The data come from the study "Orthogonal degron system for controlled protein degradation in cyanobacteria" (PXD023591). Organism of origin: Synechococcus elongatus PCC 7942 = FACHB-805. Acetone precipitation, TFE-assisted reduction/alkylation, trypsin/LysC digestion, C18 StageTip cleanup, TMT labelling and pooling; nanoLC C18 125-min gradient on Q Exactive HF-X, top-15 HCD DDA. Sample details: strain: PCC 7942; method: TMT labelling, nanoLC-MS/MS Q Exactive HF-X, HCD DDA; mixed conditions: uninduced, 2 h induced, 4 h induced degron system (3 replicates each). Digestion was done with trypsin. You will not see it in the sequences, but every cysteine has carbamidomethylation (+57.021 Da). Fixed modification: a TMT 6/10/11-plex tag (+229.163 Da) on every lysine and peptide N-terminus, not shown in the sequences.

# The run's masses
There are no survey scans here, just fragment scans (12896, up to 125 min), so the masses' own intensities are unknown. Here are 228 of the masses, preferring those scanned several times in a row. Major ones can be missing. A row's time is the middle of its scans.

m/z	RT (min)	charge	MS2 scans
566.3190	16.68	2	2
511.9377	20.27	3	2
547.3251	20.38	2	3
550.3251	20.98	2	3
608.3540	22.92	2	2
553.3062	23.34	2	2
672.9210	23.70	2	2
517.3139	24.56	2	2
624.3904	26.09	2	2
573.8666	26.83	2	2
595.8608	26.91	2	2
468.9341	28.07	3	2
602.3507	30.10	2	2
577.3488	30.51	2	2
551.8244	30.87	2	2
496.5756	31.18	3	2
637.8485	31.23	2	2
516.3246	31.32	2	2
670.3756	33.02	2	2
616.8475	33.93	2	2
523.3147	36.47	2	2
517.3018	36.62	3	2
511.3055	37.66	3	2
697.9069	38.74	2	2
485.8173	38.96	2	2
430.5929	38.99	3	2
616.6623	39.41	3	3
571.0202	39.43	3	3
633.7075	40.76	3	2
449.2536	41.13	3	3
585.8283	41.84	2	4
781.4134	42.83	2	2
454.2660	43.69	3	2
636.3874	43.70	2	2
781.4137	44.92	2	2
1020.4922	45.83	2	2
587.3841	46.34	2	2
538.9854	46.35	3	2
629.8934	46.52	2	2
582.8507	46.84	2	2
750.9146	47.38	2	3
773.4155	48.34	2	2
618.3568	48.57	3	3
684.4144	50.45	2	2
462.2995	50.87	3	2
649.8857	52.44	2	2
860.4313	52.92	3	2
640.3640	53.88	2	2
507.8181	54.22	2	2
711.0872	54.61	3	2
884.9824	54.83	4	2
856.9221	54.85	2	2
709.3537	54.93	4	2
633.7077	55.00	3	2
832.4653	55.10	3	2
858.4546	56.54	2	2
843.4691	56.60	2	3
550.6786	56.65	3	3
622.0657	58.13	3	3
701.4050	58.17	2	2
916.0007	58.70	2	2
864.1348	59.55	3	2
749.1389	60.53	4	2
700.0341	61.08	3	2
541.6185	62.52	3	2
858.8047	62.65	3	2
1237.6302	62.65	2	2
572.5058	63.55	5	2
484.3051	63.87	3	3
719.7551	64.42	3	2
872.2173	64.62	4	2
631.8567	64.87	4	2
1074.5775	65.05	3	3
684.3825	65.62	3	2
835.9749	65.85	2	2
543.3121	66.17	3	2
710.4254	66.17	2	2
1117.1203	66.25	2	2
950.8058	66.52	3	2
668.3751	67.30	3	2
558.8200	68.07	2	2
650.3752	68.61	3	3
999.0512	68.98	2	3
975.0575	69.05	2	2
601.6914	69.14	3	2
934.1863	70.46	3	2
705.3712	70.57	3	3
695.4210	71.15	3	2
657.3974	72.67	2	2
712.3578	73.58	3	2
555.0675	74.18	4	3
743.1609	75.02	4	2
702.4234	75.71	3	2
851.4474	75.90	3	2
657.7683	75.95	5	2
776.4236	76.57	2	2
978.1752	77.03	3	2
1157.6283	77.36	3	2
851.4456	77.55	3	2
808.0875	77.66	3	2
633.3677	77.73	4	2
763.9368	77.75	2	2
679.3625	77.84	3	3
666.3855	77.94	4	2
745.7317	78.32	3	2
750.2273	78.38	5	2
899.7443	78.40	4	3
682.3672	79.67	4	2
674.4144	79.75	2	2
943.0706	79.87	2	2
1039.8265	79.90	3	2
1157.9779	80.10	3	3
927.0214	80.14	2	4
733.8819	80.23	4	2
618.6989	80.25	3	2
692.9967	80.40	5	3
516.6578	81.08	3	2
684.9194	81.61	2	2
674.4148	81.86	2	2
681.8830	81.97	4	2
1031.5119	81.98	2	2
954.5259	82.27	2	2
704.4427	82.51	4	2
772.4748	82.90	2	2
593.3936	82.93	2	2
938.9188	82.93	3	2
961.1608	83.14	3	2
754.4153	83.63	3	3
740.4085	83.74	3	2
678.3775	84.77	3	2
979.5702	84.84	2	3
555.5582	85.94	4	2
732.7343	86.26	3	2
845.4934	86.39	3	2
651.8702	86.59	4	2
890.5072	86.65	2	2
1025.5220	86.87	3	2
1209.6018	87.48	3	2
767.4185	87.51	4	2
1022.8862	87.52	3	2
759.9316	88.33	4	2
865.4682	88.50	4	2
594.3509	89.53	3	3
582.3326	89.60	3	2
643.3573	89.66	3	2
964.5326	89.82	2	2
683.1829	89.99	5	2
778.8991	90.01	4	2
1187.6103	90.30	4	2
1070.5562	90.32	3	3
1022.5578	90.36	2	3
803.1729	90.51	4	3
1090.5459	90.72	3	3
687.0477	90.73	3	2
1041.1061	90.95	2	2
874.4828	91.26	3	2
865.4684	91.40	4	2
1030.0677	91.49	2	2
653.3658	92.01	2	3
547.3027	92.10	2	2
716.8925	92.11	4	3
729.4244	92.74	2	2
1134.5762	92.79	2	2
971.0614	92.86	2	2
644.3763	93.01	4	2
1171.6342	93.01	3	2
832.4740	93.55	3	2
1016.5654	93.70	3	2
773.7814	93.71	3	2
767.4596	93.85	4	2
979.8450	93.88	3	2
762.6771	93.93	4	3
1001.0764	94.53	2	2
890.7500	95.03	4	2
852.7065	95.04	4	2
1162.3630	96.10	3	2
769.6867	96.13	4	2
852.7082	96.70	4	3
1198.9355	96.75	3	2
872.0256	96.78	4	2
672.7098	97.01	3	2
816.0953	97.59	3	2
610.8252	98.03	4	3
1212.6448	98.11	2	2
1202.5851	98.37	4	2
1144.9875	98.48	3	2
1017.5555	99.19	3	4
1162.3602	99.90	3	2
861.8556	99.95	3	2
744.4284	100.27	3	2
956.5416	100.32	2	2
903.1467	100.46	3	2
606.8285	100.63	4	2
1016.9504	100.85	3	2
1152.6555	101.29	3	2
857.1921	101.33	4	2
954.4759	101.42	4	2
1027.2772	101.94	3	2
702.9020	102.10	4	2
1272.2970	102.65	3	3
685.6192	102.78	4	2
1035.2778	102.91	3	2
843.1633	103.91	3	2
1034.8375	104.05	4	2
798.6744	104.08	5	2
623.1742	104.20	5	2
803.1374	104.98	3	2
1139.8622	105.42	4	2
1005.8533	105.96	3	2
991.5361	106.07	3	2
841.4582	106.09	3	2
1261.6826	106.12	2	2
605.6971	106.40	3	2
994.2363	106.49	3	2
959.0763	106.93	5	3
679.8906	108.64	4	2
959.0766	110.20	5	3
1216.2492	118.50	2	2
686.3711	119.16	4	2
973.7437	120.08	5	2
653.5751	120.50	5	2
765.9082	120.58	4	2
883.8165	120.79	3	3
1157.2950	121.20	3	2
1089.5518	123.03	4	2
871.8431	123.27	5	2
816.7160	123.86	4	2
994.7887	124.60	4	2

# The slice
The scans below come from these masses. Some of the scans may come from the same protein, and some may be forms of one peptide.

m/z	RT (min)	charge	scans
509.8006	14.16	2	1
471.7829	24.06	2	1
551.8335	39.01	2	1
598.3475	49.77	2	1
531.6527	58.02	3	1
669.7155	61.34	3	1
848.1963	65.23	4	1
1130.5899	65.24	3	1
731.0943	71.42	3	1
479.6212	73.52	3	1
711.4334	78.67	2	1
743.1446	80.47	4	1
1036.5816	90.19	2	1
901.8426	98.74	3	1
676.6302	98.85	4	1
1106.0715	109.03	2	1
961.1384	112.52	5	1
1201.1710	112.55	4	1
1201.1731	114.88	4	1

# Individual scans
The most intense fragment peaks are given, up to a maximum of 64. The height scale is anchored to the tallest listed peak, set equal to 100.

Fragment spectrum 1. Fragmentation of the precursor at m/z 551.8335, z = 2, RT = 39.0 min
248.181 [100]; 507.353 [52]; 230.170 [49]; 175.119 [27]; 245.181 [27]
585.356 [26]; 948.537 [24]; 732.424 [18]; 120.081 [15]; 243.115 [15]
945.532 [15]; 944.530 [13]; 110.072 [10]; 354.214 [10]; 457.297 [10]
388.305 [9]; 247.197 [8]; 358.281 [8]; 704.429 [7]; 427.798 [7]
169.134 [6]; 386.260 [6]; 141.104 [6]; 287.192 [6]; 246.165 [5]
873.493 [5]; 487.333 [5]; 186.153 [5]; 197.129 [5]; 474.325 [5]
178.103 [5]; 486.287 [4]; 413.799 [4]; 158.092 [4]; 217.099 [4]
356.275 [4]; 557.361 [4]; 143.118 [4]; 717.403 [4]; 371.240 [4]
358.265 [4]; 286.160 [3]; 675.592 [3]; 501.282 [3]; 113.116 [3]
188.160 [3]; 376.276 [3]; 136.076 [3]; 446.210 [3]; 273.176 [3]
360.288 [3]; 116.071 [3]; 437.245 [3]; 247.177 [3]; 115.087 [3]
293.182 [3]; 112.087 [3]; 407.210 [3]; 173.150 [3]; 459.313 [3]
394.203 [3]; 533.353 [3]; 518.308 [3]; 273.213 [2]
ID: GVAQFPVR
Assignment confidence: 99%
Protein: SUF system FeS assembly protein (Synpcc7942_1787, Q31MA2)
Peak labels: 112.09 is imm R-NH3; 120.08 is imm F; 158.09 is y(1)-NH3; 175.12 is y(1); 230.17 is intact tag; 287.19 is b(1); 354.21 is y(3)-NH3; 358.27 is a(2); 371.24 is y(3); 386.26 is b(2); 457.30 is b(3); 501.28 is y(4)-NH3; 518.31 is y(4); 557.36 is a(4); 585.36 is b(4); 704.43 is a(5); 717.40 is y(6); 732.42 is b(5)

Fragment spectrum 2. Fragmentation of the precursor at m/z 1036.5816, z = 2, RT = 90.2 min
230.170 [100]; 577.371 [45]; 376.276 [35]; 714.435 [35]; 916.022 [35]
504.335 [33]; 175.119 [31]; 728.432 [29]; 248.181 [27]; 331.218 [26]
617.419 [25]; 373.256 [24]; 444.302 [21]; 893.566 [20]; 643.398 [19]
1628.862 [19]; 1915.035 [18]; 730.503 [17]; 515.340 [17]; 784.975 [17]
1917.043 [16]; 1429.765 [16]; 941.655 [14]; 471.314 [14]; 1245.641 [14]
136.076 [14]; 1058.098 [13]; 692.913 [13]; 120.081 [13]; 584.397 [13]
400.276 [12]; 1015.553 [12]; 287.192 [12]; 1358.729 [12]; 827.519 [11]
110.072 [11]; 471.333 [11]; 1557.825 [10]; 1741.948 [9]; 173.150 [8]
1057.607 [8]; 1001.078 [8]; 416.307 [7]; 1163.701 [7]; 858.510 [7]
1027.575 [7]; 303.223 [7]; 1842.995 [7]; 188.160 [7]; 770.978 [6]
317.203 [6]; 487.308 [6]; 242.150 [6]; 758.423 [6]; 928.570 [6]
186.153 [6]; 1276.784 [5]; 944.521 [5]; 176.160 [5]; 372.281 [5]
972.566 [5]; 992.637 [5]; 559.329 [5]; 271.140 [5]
ID: TIAQALTEAGAQLSDVVR
Assignment confidence: 99%
Protein: Uncharacterized protein (Synpcc7942_2408, Q31KI1)
Peak labels: 175.12 is y(1); 230.17 is intact tag; 271.14 is int AQA; 303.22 is a(1); 331.22 is b(1); 373.26 is y(3); 416.31 is a(2); 444.30 is b(2); 515.34 is b(3); 643.40 is b(4); 714.44 is b(5); 827.52 is b(6); 928.57 is b(7); 944.52 is y(9); 1015.55 is y(10); 1027.58 is parent-H2O++; 1057.61 is b(8); 1245.64 is y(12); 1358.73 is y(13); 1429.77 is y(14); 1557.83 is y(15); 1628.86 is y(16); 1741.95 is y(17)
Probable co-eluting peptide: GLAIKPDSSGALFDLGNVYLIQK, charge 3, m/z 1036.27; its peaks: 376.28 is y(1); 400.28 is b(2); 471.31 is b(3); 504.34 is y(2); 584.40 is b(4); 617.42 is y(3); 730.50 is y(4); 893.57 is y(5); 941.66 is b(5); 992.64 is y(6); 1163.70 is y(8); 1276.78 is y(9)

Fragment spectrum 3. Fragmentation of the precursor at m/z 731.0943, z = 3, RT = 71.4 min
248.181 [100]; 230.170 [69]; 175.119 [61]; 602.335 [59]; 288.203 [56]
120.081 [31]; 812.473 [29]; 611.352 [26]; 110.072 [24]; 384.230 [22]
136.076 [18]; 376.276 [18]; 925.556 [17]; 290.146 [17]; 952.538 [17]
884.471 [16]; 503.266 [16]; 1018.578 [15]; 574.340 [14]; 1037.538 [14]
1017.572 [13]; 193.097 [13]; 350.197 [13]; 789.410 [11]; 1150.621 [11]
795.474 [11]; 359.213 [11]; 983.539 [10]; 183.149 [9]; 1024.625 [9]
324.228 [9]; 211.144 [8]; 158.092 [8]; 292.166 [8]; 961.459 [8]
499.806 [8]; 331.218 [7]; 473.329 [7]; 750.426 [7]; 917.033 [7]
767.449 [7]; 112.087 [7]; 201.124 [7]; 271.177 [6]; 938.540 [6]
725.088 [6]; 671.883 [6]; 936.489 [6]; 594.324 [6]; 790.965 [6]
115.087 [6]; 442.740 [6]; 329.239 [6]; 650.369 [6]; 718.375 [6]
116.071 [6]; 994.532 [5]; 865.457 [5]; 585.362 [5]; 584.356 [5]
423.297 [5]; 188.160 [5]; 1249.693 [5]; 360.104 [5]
ID: ESGVPLLVITADRPPELR
Assignment confidence: 99%
Protein: 2-succinyl-5-enolpyruvyl-6-hydroxy-3-cyclohexene-1-carboxylate synthase (menD, Q31NA4)
Peak labels: 112.09 is imm R-NH3; 158.09 is y(1)-NH3; 175.12 is y(1); 183.15 is int PL-CO; 211.14 is int PL; 230.17 is intact tag; 271.18 is y(2)-NH3; 288.20 is y(2); 324.23 is int PLL; 331.22 is a(1); 359.21 is b(1); 384.23 is y(6)++; 423.30 is int VPLL; 503.27 is b(3); 574.34 is a(4); 594.32 is y(5)-NH3; 602.34 is b(4); 611.35 is y(5); 725.09 is parent-H2O+++; 750.43 is y(6)-NH3; 767.45 is y(6); 790.97 is b(13)++; 795.47 is y(14)++; 812.47 is b(6); 865.46 is y(7)-NH3; 917.03 is y(17)++; 925.56 is b(7); 936.49 is y(8)-NH3; 952.54 is b(16)++; 1024.63 is b(8); 1037.54 is y(9)-NH3; 1150.62 is y(10)-NH3; 1249.69 is y(11)-NH3

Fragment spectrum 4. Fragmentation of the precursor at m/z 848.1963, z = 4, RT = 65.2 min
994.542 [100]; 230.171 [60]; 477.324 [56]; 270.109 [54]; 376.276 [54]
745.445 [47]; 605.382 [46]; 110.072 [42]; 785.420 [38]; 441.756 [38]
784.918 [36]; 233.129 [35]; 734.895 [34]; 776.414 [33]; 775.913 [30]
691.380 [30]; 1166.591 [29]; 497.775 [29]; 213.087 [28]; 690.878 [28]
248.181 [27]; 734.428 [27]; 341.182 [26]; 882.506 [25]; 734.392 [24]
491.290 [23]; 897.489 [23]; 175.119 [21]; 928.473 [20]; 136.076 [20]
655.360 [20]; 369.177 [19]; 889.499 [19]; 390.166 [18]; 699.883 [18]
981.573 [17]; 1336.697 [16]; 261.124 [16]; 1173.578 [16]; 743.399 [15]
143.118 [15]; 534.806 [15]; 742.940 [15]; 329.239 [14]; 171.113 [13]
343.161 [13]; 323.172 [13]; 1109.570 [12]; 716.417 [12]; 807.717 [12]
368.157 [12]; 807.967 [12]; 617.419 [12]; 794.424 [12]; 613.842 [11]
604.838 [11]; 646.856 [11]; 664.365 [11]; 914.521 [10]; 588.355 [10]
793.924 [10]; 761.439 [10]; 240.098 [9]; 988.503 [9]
ID: VGPYVHVSGTTASTPDGVVGLGDPYEQTK
Assignment confidence: 99%
Protein: Uncharacterized protein (Synpcc7942_2408, Q31KI1)
Peak labels: 110.07 is imm H; 136.08 is imm Y; 143.12 is int GL-CO; 171.11 is int GL; 213.09 is int PD; 230.17 is intact tag; 233.13 is int PY-CO; 261.12 is int PY; 270.11 is int PDG; 329.24 is b(1); 343.16 is int GLGD; 369.18 is int PDGV; 376.28 is y(1); 390.17 is int PYE; 441.76 is b(6)++; 477.32 is y(2); 491.29 is b(7)++; 497.78 is y(6)++; 534.81 is b(8)++; 588.36 is y(3)-NH3; 604.84 is b(10)-H2O++; 605.38 is y(3); 613.84 is b(10)++; 655.36 is b(11)-H2O++; 664.37 is b(11)++; 690.88 is b(12)-H2O++; 691.38 is b(12)-H2O++ isotope; 699.88 is b(12)++; 716.42 is y(4)-H2O; 734.39 is b(13)-H2O++; 734.43 is y(4); 734.90 is b(13)-H2O++ isotope; 743.40 is b(13)++; 745.45 is b(5); 784.92 is b(14)-H2O++; 785.42 is b(14)-H2O++ isotope; 793.92 is b(14)++; 794.42 is b(14)++ isotope; 882.51 is b(6); 897.49 is y(5); 928.47 is b(17)++; 981.57 is b(7); 994.54 is y(6); 1109.57 is y(7); 1166.59 is y(8); 1336.70 is y(10)

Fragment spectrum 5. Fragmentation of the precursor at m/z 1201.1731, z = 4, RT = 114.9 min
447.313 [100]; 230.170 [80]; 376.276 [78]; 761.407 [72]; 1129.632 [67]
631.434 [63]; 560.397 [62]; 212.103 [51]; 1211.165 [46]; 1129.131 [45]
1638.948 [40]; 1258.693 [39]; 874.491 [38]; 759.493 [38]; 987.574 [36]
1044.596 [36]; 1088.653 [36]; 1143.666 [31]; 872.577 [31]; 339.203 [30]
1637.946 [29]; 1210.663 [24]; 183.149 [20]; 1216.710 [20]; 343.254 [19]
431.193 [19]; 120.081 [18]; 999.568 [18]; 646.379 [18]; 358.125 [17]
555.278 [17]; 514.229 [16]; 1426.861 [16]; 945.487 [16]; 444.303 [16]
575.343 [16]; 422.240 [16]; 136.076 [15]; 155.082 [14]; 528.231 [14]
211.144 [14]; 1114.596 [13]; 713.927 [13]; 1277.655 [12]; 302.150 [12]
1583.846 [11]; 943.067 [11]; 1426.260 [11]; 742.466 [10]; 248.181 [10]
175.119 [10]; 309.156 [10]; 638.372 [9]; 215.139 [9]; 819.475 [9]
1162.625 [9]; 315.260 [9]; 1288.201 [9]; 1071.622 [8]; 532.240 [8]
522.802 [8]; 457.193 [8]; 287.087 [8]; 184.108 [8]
ID: LTMADLLGVNGVLKQEDYPGFETLTPNPLQTDLQAIAK
Assignment confidence: 90%
Protein: Uncharacterized protein (Synpcc7942_1711, Q31MH8)
Peak labels: 120.08 is imm F; 136.08 is imm Y; 155.08 is int PG; 183.15 is int PL-CO; 184.11 is int PN-CO; 211.14 is int PL; 212.10 is int PN; 215.14 is int TL; 230.17 is intact tag; 302.15 is int PGF; 309.16 is int PNP; 315.26 is a(1); 339.20 is int PLQ; 343.25 is b(1); 376.28 is y(1); 422.24 is int PNPL; 431.19 is int MADL; 444.30 is b(2); 447.31 is y(2); 532.24 is int PGFET; 555.28 is int PLQTD; 560.40 is y(3); 575.34 is b(3); 631.43 is y(4); 646.38 is b(4); 713.93 is y(11)++; 742.47 is y(5)-NH3; 759.49 is y(5); 761.41 is b(5); 819.48 is y(13)++; 872.58 is y(6); 874.49 is b(6); 987.57 is b(7); 1044.60 is b(8); 1071.62 is y(8)-NH3; 1088.65 is y(8); 1143.67 is b(9); 1216.71 is y(9); 1258.69 is b(19)++; 1637.95 is y(13); 1638.95 is y(13) isotope

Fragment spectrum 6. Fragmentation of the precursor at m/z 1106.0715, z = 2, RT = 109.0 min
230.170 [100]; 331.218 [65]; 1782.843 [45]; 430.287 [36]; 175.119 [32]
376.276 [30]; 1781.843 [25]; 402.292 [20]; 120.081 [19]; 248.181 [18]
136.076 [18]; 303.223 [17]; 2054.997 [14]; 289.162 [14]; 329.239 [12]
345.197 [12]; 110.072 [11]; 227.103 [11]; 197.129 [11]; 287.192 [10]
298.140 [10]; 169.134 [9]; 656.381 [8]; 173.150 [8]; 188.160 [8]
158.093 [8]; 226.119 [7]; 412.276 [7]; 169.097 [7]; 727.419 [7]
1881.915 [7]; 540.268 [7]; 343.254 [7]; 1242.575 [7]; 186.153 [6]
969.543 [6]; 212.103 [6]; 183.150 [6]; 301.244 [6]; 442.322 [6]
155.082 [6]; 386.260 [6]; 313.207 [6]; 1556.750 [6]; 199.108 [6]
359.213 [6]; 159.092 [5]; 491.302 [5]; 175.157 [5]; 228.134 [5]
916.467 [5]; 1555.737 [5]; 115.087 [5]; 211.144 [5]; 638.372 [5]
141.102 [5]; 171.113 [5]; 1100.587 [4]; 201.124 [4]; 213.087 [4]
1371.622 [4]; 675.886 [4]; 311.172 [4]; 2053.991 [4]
ID: TVPEALEMVQTFQAMMR
Assignment confidence: 90%
Protein: SUF system FeS assembly protein (Synpcc7942_1787, Q31MA2)
Peak labels: 120.08 is imm F; 158.09 is y(1)-NH3; 175.12 is y(1); 230.17 is intact tag; 298.14 is int PEA; 303.22 is a(1); 331.22 is b(1); 402.29 is a(2); 412.28 is b(2)-H2O; 430.29 is b(2); 540.27 is int PEALE; 638.37 is b(4)-H2O; 656.38 is b(4); 727.42 is b(5); 969.54 is b(7); 1100.59 is b(8); 1242.58 is y(10); 1371.62 is y(11); 1555.74 is y(13); 1556.75 is y(13) isotope; 1781.84 is y(15); 1782.84 is y(15) isotope

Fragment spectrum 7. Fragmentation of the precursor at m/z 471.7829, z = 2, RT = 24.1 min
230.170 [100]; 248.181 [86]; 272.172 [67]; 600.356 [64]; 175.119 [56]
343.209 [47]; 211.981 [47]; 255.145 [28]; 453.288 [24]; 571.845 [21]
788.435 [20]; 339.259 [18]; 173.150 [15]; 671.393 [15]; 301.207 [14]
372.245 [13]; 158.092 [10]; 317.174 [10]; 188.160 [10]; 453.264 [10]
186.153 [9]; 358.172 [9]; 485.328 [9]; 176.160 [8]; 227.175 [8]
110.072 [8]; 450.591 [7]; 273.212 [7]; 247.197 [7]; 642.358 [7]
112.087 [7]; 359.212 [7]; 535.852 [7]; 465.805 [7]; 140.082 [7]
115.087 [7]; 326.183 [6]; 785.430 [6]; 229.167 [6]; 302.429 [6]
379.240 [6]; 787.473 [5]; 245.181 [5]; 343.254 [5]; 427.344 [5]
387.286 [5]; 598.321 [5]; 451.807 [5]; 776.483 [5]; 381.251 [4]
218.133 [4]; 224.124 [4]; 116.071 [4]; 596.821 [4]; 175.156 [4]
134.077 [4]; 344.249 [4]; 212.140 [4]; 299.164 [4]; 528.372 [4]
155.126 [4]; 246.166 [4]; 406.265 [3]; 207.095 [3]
ID: AALDAPR
Assignment confidence: 99%
Protein: SUF system FeS assembly protein (Synpcc7942_1787, Q31MA2)
Peak labels: 112.09 is imm R-NH3; 158.09 is y(1)-NH3; 175.12 is y(1); 230.17 is intact tag; 255.15 is y(2)-NH3; 272.17 is y(2); 273.21 is a(1); 301.21 is b(1); 326.18 is y(3)-NH3; 343.21 is y(3); 344.25 is a(2); 372.25 is b(2); 485.33 is b(3); 600.36 is b(4); 642.36 is y(6); 671.39 is b(5)

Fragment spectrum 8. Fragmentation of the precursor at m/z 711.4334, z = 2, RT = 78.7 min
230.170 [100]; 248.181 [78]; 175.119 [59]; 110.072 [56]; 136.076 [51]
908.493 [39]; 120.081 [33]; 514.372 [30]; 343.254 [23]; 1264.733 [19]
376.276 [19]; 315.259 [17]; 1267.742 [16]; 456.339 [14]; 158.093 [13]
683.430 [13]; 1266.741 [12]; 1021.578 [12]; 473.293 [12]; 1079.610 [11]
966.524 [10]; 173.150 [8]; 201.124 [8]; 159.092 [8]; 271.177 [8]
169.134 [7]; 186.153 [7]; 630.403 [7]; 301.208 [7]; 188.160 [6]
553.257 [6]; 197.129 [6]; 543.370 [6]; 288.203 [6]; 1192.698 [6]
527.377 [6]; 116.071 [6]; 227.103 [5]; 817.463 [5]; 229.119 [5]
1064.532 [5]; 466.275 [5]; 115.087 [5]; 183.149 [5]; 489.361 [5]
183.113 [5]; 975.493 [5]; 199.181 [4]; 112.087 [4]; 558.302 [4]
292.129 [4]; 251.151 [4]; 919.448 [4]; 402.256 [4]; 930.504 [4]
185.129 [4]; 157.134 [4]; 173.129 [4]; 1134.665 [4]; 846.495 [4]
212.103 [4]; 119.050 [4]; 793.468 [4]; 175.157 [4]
ID: LISSYDLILR
Assignment confidence: 99%
Protein: 2-succinyl-5-enolpyruvyl-6-hydroxy-3-cyclohexene-1-carboxylate synthase (menD, Q31NA4)
Peak labels: 112.09 is imm R-NH3; 136.08 is imm Y; 158.09 is y(1)-NH3; 175.12 is y(1); 230.17 is intact tag; 271.18 is y(2)-NH3; 288.20 is y(2); 315.26 is a(1); 343.25 is b(1); 456.34 is b(2); 514.37 is y(4); 543.37 is b(3); 630.40 is b(4); 793.47 is b(5); 908.49 is b(6); 966.52 is y(8); 1021.58 is b(7); 1079.61 is y(9); 1134.67 is b(8)

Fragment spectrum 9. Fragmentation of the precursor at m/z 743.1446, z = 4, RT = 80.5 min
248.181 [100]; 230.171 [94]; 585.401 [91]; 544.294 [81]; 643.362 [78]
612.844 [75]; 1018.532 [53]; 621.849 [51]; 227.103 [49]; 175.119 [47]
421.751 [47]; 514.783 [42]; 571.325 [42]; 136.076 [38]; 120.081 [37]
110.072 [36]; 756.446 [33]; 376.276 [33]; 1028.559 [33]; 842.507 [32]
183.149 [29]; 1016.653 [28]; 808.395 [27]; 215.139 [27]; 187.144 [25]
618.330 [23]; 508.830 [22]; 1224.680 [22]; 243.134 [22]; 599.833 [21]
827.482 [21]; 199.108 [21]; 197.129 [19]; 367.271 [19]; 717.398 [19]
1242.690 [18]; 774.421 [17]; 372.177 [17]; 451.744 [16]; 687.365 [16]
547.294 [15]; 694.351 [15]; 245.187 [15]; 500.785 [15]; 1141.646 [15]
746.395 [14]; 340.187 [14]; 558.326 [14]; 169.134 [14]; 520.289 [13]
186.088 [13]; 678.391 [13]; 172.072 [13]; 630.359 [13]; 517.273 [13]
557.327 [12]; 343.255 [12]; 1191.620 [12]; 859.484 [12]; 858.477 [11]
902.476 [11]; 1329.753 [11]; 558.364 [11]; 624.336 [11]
ID: AQDVIANGGTPEIGNLATPINSSPFTR
Assignment confidence: 90%
Protein: Photosystem I reaction center subunit XI (psaL, P95822)
Peak labels: 120.08 is imm F; 175.12 is y(1); 230.17 is intact tag; 340.19 is int PEI; 520.29 is y(4); 544.29 is b(3); 624.34 is int PEIGNL; 643.36 is b(4); 694.35 is y(6); 756.45 is b(5); 808.40 is y(7); 827.48 is b(6); 1018.53 is y(9)

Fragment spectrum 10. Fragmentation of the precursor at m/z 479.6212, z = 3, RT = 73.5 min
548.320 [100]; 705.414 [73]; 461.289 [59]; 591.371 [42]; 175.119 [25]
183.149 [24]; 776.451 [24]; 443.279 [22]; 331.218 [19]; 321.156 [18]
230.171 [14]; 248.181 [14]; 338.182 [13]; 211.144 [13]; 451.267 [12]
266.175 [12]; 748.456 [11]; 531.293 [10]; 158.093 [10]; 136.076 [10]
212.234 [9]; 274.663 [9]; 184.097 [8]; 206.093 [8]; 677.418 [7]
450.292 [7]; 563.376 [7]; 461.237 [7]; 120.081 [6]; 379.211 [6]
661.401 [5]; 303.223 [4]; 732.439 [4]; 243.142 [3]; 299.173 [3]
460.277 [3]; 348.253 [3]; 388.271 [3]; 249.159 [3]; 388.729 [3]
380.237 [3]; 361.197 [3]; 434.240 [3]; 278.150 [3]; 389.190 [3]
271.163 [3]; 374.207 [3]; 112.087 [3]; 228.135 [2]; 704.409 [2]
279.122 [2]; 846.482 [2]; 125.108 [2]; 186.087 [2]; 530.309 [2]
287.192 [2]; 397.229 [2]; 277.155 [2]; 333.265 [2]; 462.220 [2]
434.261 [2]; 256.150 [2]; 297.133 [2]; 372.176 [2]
ID: TFINALPIYR
Assignment confidence: 99%
Protein: Photosystem I reaction center subunit XI (psaL, P95822)
Peak labels: 112.09 is imm R-NH3; 120.08 is imm F; 136.08 is imm Y; 158.09 is y(1)-NH3; 175.12 is y(1); 183.15 is int LP-CO; 186.09 is int NA; 211.14 is int LP; 228.14 is int IN; 230.17 is intact tag; 249.16 is int IY-CO; 274.66 is y(4)++; 277.16 is int IY; 299.17 is int INA; 303.22 is a(1); 321.16 is y(2)-NH3; 331.22 is b(1); 338.18 is y(2); 374.21 is int PIY; 434.24 is y(3)-NH3; 450.29 is a(2); 451.27 is y(3); 460.28 is b(2)-H2O; 530.31 is y(4)-H2O; 531.29 is y(4)-NH3; 548.32 is y(4); 563.38 is a(3); 591.37 is b(3); 661.40 is y(5); 677.42 is a(4); 705.41 is b(4); 732.44 is y(6); 748.46 is a(5); 776.45 is b(5); 846.48 is y(7)

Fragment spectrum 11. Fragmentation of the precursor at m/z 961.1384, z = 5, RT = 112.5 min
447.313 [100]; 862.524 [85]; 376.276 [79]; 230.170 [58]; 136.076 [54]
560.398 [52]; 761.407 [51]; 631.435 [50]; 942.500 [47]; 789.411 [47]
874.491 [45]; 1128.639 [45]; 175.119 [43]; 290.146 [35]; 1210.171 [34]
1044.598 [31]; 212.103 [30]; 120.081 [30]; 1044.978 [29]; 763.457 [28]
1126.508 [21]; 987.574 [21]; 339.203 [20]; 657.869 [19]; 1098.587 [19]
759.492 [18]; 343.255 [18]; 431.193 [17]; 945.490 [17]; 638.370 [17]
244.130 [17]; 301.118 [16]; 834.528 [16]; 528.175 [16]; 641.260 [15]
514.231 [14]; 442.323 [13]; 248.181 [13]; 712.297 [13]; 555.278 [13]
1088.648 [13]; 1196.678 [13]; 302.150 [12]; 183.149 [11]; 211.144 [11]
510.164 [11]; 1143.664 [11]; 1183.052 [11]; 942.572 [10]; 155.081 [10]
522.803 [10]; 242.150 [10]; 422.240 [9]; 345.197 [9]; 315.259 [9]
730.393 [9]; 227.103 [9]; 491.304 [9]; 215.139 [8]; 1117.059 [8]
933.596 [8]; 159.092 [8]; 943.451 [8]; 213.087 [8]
The same neutral mass as scan 5, at another charge, but 2 min earlier. Shared peaks include that scan's b(8), b(9), y(1), y(2), y(3), y(4), y(5) and y(8).
ID: LTMADLLGVNGVLKQEDYPGFETLTPNPLQTDLQAIAK
Assignment confidence: 90%
Protein: Uncharacterized protein (Synpcc7942_1711, Q31MH8)
Peak labels: 120.08 is imm F; 136.08 is imm Y; 155.08 is int PG; 183.15 is int PL-CO; 211.14 is int PL; 212.10 is int PN; 215.14 is int TL; 230.17 is intact tag; 242.15 is int LQ; 302.15 is int PGF; 315.26 is a(1); 339.20 is int PLQ; 343.26 is b(1); 376.28 is y(1); 422.24 is int PNPL; 431.19 is int MADL; 447.31 is y(2); 555.28 is int PLQTD; 560.40 is y(3); 631.44 is y(4); 730.39 is int KQED; 759.49 is y(5); 761.41 is b(5); 874.49 is b(6); 942.57 is b(14)++; 987.57 is b(7); 1044.60 is b(8); 1088.65 is y(8); 1128.64 is b(17)++; 1143.66 is b(9); 1210.17 is b(18)++

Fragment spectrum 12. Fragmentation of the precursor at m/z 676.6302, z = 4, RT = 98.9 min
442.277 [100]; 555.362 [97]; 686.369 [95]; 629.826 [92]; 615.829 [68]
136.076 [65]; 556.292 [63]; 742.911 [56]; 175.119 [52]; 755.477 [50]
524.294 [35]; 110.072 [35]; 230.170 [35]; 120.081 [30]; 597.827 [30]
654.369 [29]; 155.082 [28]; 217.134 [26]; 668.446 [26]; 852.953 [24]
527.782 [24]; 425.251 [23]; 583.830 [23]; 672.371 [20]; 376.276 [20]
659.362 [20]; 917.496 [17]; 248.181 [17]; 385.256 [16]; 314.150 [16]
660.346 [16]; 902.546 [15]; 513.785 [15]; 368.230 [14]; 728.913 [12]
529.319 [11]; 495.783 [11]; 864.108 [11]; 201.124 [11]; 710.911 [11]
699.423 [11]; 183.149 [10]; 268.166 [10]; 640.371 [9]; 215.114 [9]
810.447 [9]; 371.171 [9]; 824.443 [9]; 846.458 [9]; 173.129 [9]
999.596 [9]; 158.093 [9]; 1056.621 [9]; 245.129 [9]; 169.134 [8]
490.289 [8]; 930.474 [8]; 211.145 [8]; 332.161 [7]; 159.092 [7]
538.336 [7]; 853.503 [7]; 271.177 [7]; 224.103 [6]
ID: GLEIGM(+15.99)AHGFLLYGPFSILGPLR
Assignment confidence: 99%
Protein: Photosystem I reaction center subunit XI (psaL, P95822)
Peak labels: 110.07 is imm H; 120.08 is imm F; 136.08 is imm Y; 155.08 is int GP; 158.09 is y(1)-NH3; 173.13 is int SI-CO; 175.12 is y(1); 183.15 is int PL-CO; 201.12 is int SI; 211.15 is int PL; 217.13 is int PF-CO; 230.17 is intact tag; 245.13 is int PF; 268.17 is int LGP; 271.18 is y(2)-NH3; 314.15 is int PFS-H2O; 332.16 is int PFS; 368.23 is y(3)-NH3; 385.26 is y(3); 425.25 is y(4)-NH3; 442.28 is y(4); 527.78 is b(8)++; 529.32 is b(3); 538.34 is y(5)-NH3; 555.36 is y(5); 556.29 is b(9)++; 629.83 is b(10)++; 668.45 is y(6); 672.37 is parent-NH3++++; 686.37 is b(11)++; 699.42 is b(5); 742.91 is b(12)++; 755.48 is y(7); 824.44 is b(13)++; 846.46 is b(6); 852.95 is b(14)++; 853.50 is b(7)-CH4SO; 902.55 is y(8); 917.50 is b(7); 999.60 is y(9); 1056.62 is y(10)

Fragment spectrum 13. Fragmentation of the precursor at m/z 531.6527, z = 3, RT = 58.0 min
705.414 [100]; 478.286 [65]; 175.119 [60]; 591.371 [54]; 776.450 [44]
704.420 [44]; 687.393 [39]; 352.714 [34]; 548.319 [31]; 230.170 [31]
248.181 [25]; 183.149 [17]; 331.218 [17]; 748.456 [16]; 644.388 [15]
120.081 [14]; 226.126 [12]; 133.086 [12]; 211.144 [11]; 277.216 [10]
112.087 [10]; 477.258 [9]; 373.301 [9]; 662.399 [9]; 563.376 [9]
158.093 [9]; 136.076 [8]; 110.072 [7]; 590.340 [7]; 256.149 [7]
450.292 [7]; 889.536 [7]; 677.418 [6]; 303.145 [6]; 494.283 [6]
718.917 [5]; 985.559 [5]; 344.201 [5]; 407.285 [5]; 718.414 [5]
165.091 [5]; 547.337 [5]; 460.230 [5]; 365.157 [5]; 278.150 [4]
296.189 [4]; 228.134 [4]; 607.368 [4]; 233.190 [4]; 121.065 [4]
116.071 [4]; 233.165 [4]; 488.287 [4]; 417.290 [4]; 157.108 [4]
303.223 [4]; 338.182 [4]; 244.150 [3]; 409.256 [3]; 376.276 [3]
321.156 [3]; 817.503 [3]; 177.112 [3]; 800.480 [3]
Against scan 10, this peptide measures about 156.09 Da heavier. The peaks in common include that scan's b(1), b(3), b(4), b(5) and y(1). Shifted by that mass, divided by the ion's charge: that scan's y(2) to 494.28 (y(3) here), y(3) to 607.37 (y(4) here), y(4) to 704.42 (y(5) here), y(4)++ to 352.71 (y(5)++ here), y(5) to 817.50 (y(6) here).
ID: TFINALPIYRR
Assignment confidence: 95%
Protein: Photosystem I reaction center subunit XI (psaL, P95822)
Peak labels: 112.09 is imm R-NH3; 120.08 is imm F; 136.08 is imm Y; 157.11 is y(1)-H2O; 158.09 is y(1)-NH3; 175.12 is y(1); 183.15 is int LP-CO; 211.14 is int LP; 228.13 is int IN; 230.17 is intact tag; 303.22 is a(1); 331.22 is b(1); 344.20 is y(5)-NH3++; 352.71 is y(5)++; 409.26 is y(6)++; 450.29 is a(2); 477.26 is y(3)-NH3; 478.29 is b(2); 494.28 is y(3); 563.38 is a(3); 590.34 is y(4)-NH3; 591.37 is b(3); 607.37 is y(4); 677.42 is a(4); 704.42 is y(5); 705.41 is b(4); 748.46 is a(5); 776.45 is b(5); 800.48 is y(6)-NH3; 817.50 is y(6); 889.54 is b(6); 985.56 is y(8)-NH3

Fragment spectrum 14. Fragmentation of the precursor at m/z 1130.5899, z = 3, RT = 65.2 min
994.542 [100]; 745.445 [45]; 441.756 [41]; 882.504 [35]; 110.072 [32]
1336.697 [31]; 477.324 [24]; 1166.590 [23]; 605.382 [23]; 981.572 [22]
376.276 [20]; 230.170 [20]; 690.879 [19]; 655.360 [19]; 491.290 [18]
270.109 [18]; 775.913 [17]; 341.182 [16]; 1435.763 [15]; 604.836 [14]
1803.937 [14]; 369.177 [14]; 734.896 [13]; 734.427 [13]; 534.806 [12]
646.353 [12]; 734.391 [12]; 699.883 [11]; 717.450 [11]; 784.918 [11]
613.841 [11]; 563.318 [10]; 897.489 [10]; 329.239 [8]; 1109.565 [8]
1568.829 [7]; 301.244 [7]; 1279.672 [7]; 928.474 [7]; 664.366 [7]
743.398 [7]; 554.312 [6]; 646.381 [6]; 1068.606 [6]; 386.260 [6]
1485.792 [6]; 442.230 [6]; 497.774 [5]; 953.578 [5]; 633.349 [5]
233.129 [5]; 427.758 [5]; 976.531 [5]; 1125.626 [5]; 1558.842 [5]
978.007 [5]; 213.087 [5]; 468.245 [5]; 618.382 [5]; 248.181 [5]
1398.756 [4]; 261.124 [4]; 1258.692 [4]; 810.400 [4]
The same neutral mass as scan 4, at another charge and at about the same time. Recurring here: scan 4's y(3), y(4), y(5), y(6), y(6)++, y(7), y(8) and y(10).
ID: VGPYVHVSGTTASTPDGVVGLGDPYEQTK
Assignment confidence: 99%
Protein: Uncharacterized protein (Synpcc7942_2408, Q31KI1)
Peak labels: 110.07 is imm H; 213.09 is int PD; 230.17 is intact tag; 233.13 is int PY-CO; 261.12 is int PY; 270.11 is int PDG; 301.24 is a(1); 329.24 is b(1); 369.18 is int PDGV; 376.28 is y(1); 386.26 is b(2); 441.76 is b(6)++; 468.25 is int PDGVV; 477.32 is y(2); 491.29 is b(7)++; 497.77 is y(6)++; 534.81 is b(8)++; 554.31 is b(9)-H2O++; 563.32 is b(9)++; 604.84 is b(10)-H2O++; 605.38 is y(3); 613.84 is b(10)++; 618.38 is a(4); 646.38 is b(4); 655.36 is b(11)-H2O++; 664.37 is b(11)++; 690.88 is b(12)-H2O++; 699.88 is b(12)++; 717.45 is a(5); 734.39 is b(13)-H2O++; 734.43 is y(4); 734.90 is b(13)-H2O++ isotope; 743.40 is b(13)++; 745.45 is b(5); 784.92 is b(14)-H2O++; 882.50 is b(6); 897.49 is y(5); 928.47 is b(17)++; 953.58 is a(7); 976.53 is y(6)-H2O; 978.01 is b(18)++; 981.57 is b(7); 994.54 is y(6); 1068.61 is b(8); 1109.57 is y(7); 1125.63 is b(9); 1166.59 is y(8); 1279.67 is y(9); 1336.70 is y(10); 1398.76 is b(12); 1435.76 is y(11); 1485.79 is b(13); 1568.83 is b(14)-H2O; 1803.94 is y(15)

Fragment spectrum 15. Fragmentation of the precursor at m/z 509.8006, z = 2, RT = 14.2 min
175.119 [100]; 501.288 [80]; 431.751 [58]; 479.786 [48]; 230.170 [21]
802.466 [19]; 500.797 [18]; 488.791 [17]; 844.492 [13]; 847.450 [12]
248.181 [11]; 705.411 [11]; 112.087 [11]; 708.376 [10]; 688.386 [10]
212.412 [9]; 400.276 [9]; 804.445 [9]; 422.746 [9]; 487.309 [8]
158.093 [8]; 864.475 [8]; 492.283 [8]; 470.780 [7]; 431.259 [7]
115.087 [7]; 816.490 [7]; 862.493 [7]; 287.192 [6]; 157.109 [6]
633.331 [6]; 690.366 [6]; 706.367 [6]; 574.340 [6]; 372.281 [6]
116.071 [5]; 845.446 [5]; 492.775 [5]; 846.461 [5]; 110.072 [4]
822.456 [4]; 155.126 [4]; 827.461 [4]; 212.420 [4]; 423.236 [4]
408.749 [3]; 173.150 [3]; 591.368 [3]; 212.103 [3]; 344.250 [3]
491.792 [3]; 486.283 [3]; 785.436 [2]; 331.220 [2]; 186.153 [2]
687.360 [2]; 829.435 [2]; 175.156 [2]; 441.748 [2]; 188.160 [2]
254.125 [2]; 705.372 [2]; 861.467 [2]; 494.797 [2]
ID: GLSSNRR
Assignment confidence: 98%
Protein: Photosystem I reaction center subunit XI (psaL, P95822)
Peak labels: 112.09 is imm R-NH3; 157.11 is y(1)-H2O; 158.09 is y(1)-NH3; 175.12 is y(1); 230.17 is intact tag; 287.19 is b(1); 331.22 is y(2); 372.28 is a(2); 400.28 is b(2); 422.75 is b(6)++; 487.31 is b(3); 500.80 is parent-H2O++; 501.29 is parent-NH3++; 574.34 is b(4); 688.39 is b(5); 816.49 is a(6); 827.46 is b(6)-NH3; 844.49 is b(6)

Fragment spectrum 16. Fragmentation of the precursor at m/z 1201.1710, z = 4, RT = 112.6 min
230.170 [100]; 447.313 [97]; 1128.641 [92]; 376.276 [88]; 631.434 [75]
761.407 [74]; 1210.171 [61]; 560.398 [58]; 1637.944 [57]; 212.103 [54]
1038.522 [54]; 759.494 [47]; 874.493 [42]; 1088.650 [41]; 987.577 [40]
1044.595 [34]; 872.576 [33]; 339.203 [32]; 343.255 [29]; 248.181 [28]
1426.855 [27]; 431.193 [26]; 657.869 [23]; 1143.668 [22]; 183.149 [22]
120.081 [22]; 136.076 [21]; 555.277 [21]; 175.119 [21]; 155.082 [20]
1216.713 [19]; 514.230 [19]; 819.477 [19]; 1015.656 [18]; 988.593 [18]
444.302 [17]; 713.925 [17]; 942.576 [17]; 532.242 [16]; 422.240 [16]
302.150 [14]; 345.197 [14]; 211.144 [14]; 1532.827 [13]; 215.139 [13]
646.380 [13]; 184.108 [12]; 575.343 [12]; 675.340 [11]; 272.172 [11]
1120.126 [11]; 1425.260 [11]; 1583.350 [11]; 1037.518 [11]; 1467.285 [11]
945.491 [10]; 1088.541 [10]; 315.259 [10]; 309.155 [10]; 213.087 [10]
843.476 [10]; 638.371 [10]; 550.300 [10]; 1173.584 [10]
Same neutral mass as scan 11, at another charge and at about the same time. Shared peaks include scan 11's b(17)++, b(18)++, y(1), y(2), y(3), y(4), y(5) and y(8).
ID: LTMADLLGVNGVLKQEDYPGFETLTPNPLQTDLQAIAK
Assignment confidence: 99%
Protein: Uncharacterized protein (Synpcc7942_1711, Q31MH8)
Peak labels: 120.08 is imm F; 136.08 is imm Y; 155.08 is int PG; 183.15 is int PL-CO; 184.11 is int PN-CO; 211.14 is int PL; 212.10 is int PN; 215.14 is int TL; 230.17 is intact tag; 302.15 is int PGF; 309.16 is int PNP; 315.26 is a(1); 339.20 is int PLQ; 343.26 is b(1); 376.28 is y(1); 422.24 is int PNPL; 431.19 is int MADL; 444.30 is b(2); 447.31 is y(2); 532.24 is int PGFET; 550.30 is int PNPLQ; 555.28 is int PLQTD; 560.40 is y(3); 575.34 is b(3); 631.43 is y(4); 646.38 is b(4); 713.93 is y(11)++; 759.49 is y(5); 761.41 is b(5); 819.48 is y(13)++; 872.58 is y(6); 874.49 is b(6); 942.58 is b(14)++; 987.58 is b(7); 1044.60 is b(8); 1088.65 is y(8); 1120.13 is b(17)-NH3++; 1128.64 is b(17)++; 1143.67 is b(9); 1210.17 is b(18)++; 1216.71 is y(9); 1425.26 is b(22)++; 1426.86 is y(11); 1467.29 is b(23)-NH3++; 1637.94 is y(13)

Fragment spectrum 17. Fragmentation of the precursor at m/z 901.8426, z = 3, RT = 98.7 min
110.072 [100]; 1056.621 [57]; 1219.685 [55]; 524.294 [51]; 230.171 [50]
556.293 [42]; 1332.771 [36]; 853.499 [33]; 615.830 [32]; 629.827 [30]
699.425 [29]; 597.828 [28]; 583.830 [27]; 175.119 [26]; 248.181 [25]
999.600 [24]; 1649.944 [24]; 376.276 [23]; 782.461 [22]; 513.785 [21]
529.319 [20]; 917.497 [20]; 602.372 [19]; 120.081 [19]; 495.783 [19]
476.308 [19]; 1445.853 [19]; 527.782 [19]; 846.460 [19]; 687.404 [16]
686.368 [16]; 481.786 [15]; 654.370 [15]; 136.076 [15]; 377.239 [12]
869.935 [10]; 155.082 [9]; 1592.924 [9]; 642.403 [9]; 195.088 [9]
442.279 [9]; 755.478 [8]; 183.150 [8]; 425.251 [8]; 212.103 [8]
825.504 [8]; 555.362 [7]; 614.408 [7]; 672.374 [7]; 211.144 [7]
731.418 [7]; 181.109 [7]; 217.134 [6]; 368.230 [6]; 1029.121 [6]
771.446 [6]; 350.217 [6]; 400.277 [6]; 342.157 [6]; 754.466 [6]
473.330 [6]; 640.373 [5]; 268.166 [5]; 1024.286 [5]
Same neutral mass as scan 12, at another charge and at about the same time. Recurring here: that scan's b(10)++, b(11)++, y(1), y(4), y(5), y(7), y(9) and y(10).
ID: GLEIGM(+15.99)AHGFLLYGPFSILGPLR
Assignment confidence: 90%
Protein: Photosystem I reaction center subunit XI (psaL, P95822)
Peak labels: 110.07 is imm H; 120.08 is imm F; 136.08 is imm Y; 155.08 is int GP; 175.12 is y(1); 183.15 is int PL-CO; 195.09 is int HG; 211.14 is int PL; 230.17 is intact tag; 268.17 is int LGP; 342.16 is int HGF; 368.23 is y(3)-NH3; 400.28 is b(2); 425.25 is y(4)-NH3; 442.28 is y(4); 527.78 is b(8)++; 529.32 is b(3); 555.36 is y(5); 556.29 is b(9)++; 614.41 is a(4); 629.83 is b(10)++; 642.40 is b(4); 686.37 is b(11)++; 699.43 is b(5); 755.48 is y(7); 782.46 is b(6)-CH4SO; 846.46 is b(6); 853.50 is b(7)-CH4SO; 917.50 is b(7); 999.60 is y(9); 1056.62 is y(10); 1219.69 is y(11); 1332.77 is y(12); 1445.85 is y(13); 1592.92 is y(14); 1649.94 is y(15)

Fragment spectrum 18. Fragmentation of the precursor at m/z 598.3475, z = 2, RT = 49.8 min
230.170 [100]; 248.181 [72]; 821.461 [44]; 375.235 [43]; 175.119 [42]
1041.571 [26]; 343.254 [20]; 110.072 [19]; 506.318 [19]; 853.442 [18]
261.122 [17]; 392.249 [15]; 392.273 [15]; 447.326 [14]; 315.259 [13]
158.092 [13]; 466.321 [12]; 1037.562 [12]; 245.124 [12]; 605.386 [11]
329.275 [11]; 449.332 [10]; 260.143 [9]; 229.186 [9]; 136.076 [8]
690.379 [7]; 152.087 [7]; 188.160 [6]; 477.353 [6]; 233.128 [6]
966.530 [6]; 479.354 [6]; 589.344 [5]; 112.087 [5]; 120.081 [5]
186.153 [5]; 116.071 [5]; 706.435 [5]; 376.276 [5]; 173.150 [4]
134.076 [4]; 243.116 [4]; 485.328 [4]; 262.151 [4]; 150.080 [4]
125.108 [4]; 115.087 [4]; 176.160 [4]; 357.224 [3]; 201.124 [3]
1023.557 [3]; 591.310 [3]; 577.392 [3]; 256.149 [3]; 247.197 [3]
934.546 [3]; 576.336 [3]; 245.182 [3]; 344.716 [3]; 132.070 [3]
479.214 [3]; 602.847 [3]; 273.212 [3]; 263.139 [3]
ID: LYVTDISR
Assignment confidence: 99%
Protein: Uncharacterized protein (Synpcc7942_2408, Q31KI1)
Peak labels: 112.09 is imm R-NH3; 136.08 is imm Y; 158.09 is y(1)-NH3; 175.12 is y(1); 230.17 is intact tag; 245.12 is y(2)-NH3; 262.15 is y(2); 315.26 is a(1); 343.25 is b(1); 357.22 is y(3)-H2O; 375.24 is y(3); 479.21 is int YVTD; 506.32 is b(2); 577.39 is a(3); 589.34 is parent-H2O++; 591.31 is y(5); 605.39 is b(3); 690.38 is y(6); 706.44 is b(4); 821.46 is b(5); 853.44 is y(7); 934.55 is b(6)

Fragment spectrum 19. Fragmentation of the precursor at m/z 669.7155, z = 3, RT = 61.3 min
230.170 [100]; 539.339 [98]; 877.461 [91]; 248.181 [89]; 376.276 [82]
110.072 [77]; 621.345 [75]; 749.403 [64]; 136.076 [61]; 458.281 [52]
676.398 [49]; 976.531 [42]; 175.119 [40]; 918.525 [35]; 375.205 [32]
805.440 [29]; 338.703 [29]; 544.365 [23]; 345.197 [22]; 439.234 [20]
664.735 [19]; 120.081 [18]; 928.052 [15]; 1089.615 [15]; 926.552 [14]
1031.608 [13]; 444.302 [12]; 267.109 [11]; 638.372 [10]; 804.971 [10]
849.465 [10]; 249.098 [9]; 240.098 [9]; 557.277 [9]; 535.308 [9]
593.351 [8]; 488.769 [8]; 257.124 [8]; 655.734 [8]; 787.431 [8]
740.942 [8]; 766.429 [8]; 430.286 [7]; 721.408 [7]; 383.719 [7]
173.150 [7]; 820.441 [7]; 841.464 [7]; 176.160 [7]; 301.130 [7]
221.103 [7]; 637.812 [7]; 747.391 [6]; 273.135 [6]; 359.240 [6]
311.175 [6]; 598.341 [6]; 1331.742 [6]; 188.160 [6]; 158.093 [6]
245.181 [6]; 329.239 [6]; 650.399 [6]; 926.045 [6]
ID: DLYQQVILEHYK
Assignment confidence: 99%
Protein: SUF system FeS assembly protein (Synpcc7942_1787, Q31MA2)
Peak labels: 110.07 is imm H; 136.08 is imm Y; 230.17 is intact tag; 249.10 is int EH-H2O; 257.12 is int QQ; 267.11 is int EH; 273.14 is int HY-CO; 301.13 is int HY; 338.70 is y(3)++; 345.20 is b(1); 376.28 is y(1); 430.29 is a(2); 458.28 is b(2); 539.34 is y(2); 593.35 is a(3); 621.35 is b(3); 676.40 is y(3); 721.41 is a(4); 749.40 is b(4); 766.43 is y(10)-H2O++; 787.43 is y(4)-H2O; 805.44 is y(4); 849.47 is a(5); 877.46 is b(5); 918.53 is y(5); 976.53 is b(6); 1031.61 is y(6); 1089.62 is b(7); 1331.74 is b(9)

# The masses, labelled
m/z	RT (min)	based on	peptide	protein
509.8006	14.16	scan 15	GLSSNRR	psaL
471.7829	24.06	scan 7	AALDAPR	SUF system FeS assembly protein (Q31MA2)
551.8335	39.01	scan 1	GVAQFPVR	SUF system FeS assembly protein (Q31MA2)
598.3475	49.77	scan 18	LYVTDISR	Uncharacterized protein (Q31KI1)
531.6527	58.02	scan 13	TFINALPIYRR	psaL
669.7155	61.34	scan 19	DLYQQVILEHYK	SUF system FeS assembly protein (Q31MA2)
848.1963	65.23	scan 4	VGPYVHVSGTTASTPDGVVGLGDPYEQTK	Uncharacterized protein (Q31KI1)
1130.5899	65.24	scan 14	VGPYVHVSGTTASTPDGVVGLGDPYEQTK	Uncharacterized protein (Q31KI1)
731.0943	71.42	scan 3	ESGVPLLVITADRPPELR	menD
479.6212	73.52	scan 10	TFINALPIYR	psaL
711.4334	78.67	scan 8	LISSYDLILR	menD
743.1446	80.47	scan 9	AQDVIANGGTPEIGNLATPINSSPFTR	psaL
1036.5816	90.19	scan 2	TIAQALTEAGAQLSDVVR	Uncharacterized protein (Q31KI1)
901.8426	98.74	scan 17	GLEIGM(+15.99)AHGFLLYGPFSILGPLR	psaL
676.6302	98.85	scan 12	GLEIGM(+15.99)AHGFLLYGPFSILGPLR	psaL
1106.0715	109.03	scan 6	TVPEALEMVQTFQAMMR	SUF system FeS assembly protein (Q31MA2)
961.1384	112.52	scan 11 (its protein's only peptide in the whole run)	LTMADLLGVNGVLKQEDYPGFETLTPNPLQTDLQAIAK	Uncharacterized protein (Q31MH8) (rests on one peptide)
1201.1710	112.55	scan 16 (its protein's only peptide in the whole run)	LTMADLLGVNGVLKQEDYPGFETLTPNPLQTDLQAIAK	Uncharacterized protein (Q31MH8) (rests on one peptide)
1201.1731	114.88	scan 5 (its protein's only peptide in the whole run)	LTMADLLGVNGVLKQEDYPGFETLTPNPLQTDLQAIAK	Uncharacterized protein (Q31MH8) (rests on one peptide)

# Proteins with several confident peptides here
- Scans 1, 6, 7 and 19: 4 peptides of SUF system FeS assembly protein (Synpcc7942_1787, Q31MA2). These scans cover residues 8-19, 86-102, 119-126 and 139-145 of its 160 residues.
- Scans 2, 4, 14 and 18: 3 peptides of Uncharacterized protein (Synpcc7942_2408, Q31KI1). These scans cover residues 24-52, 57-74 and 77-84 of its 128 residues.
- Scans 3 and 8: 2 peptides of 2-succinyl-5-enolpyruvyl-6-hydroxy-3-cyclohexene-1-carboxylate synthase (menD, Q31NA4). These scans cover residues 105-122 and 279-288 of its 582 residues.
- Scans 9, 10, 12, 13, 15 and 17: 5 peptides of Photosystem I reaction center subunit XI (psaL, P95822). These scans cover residues 2-69 of its 166 residues.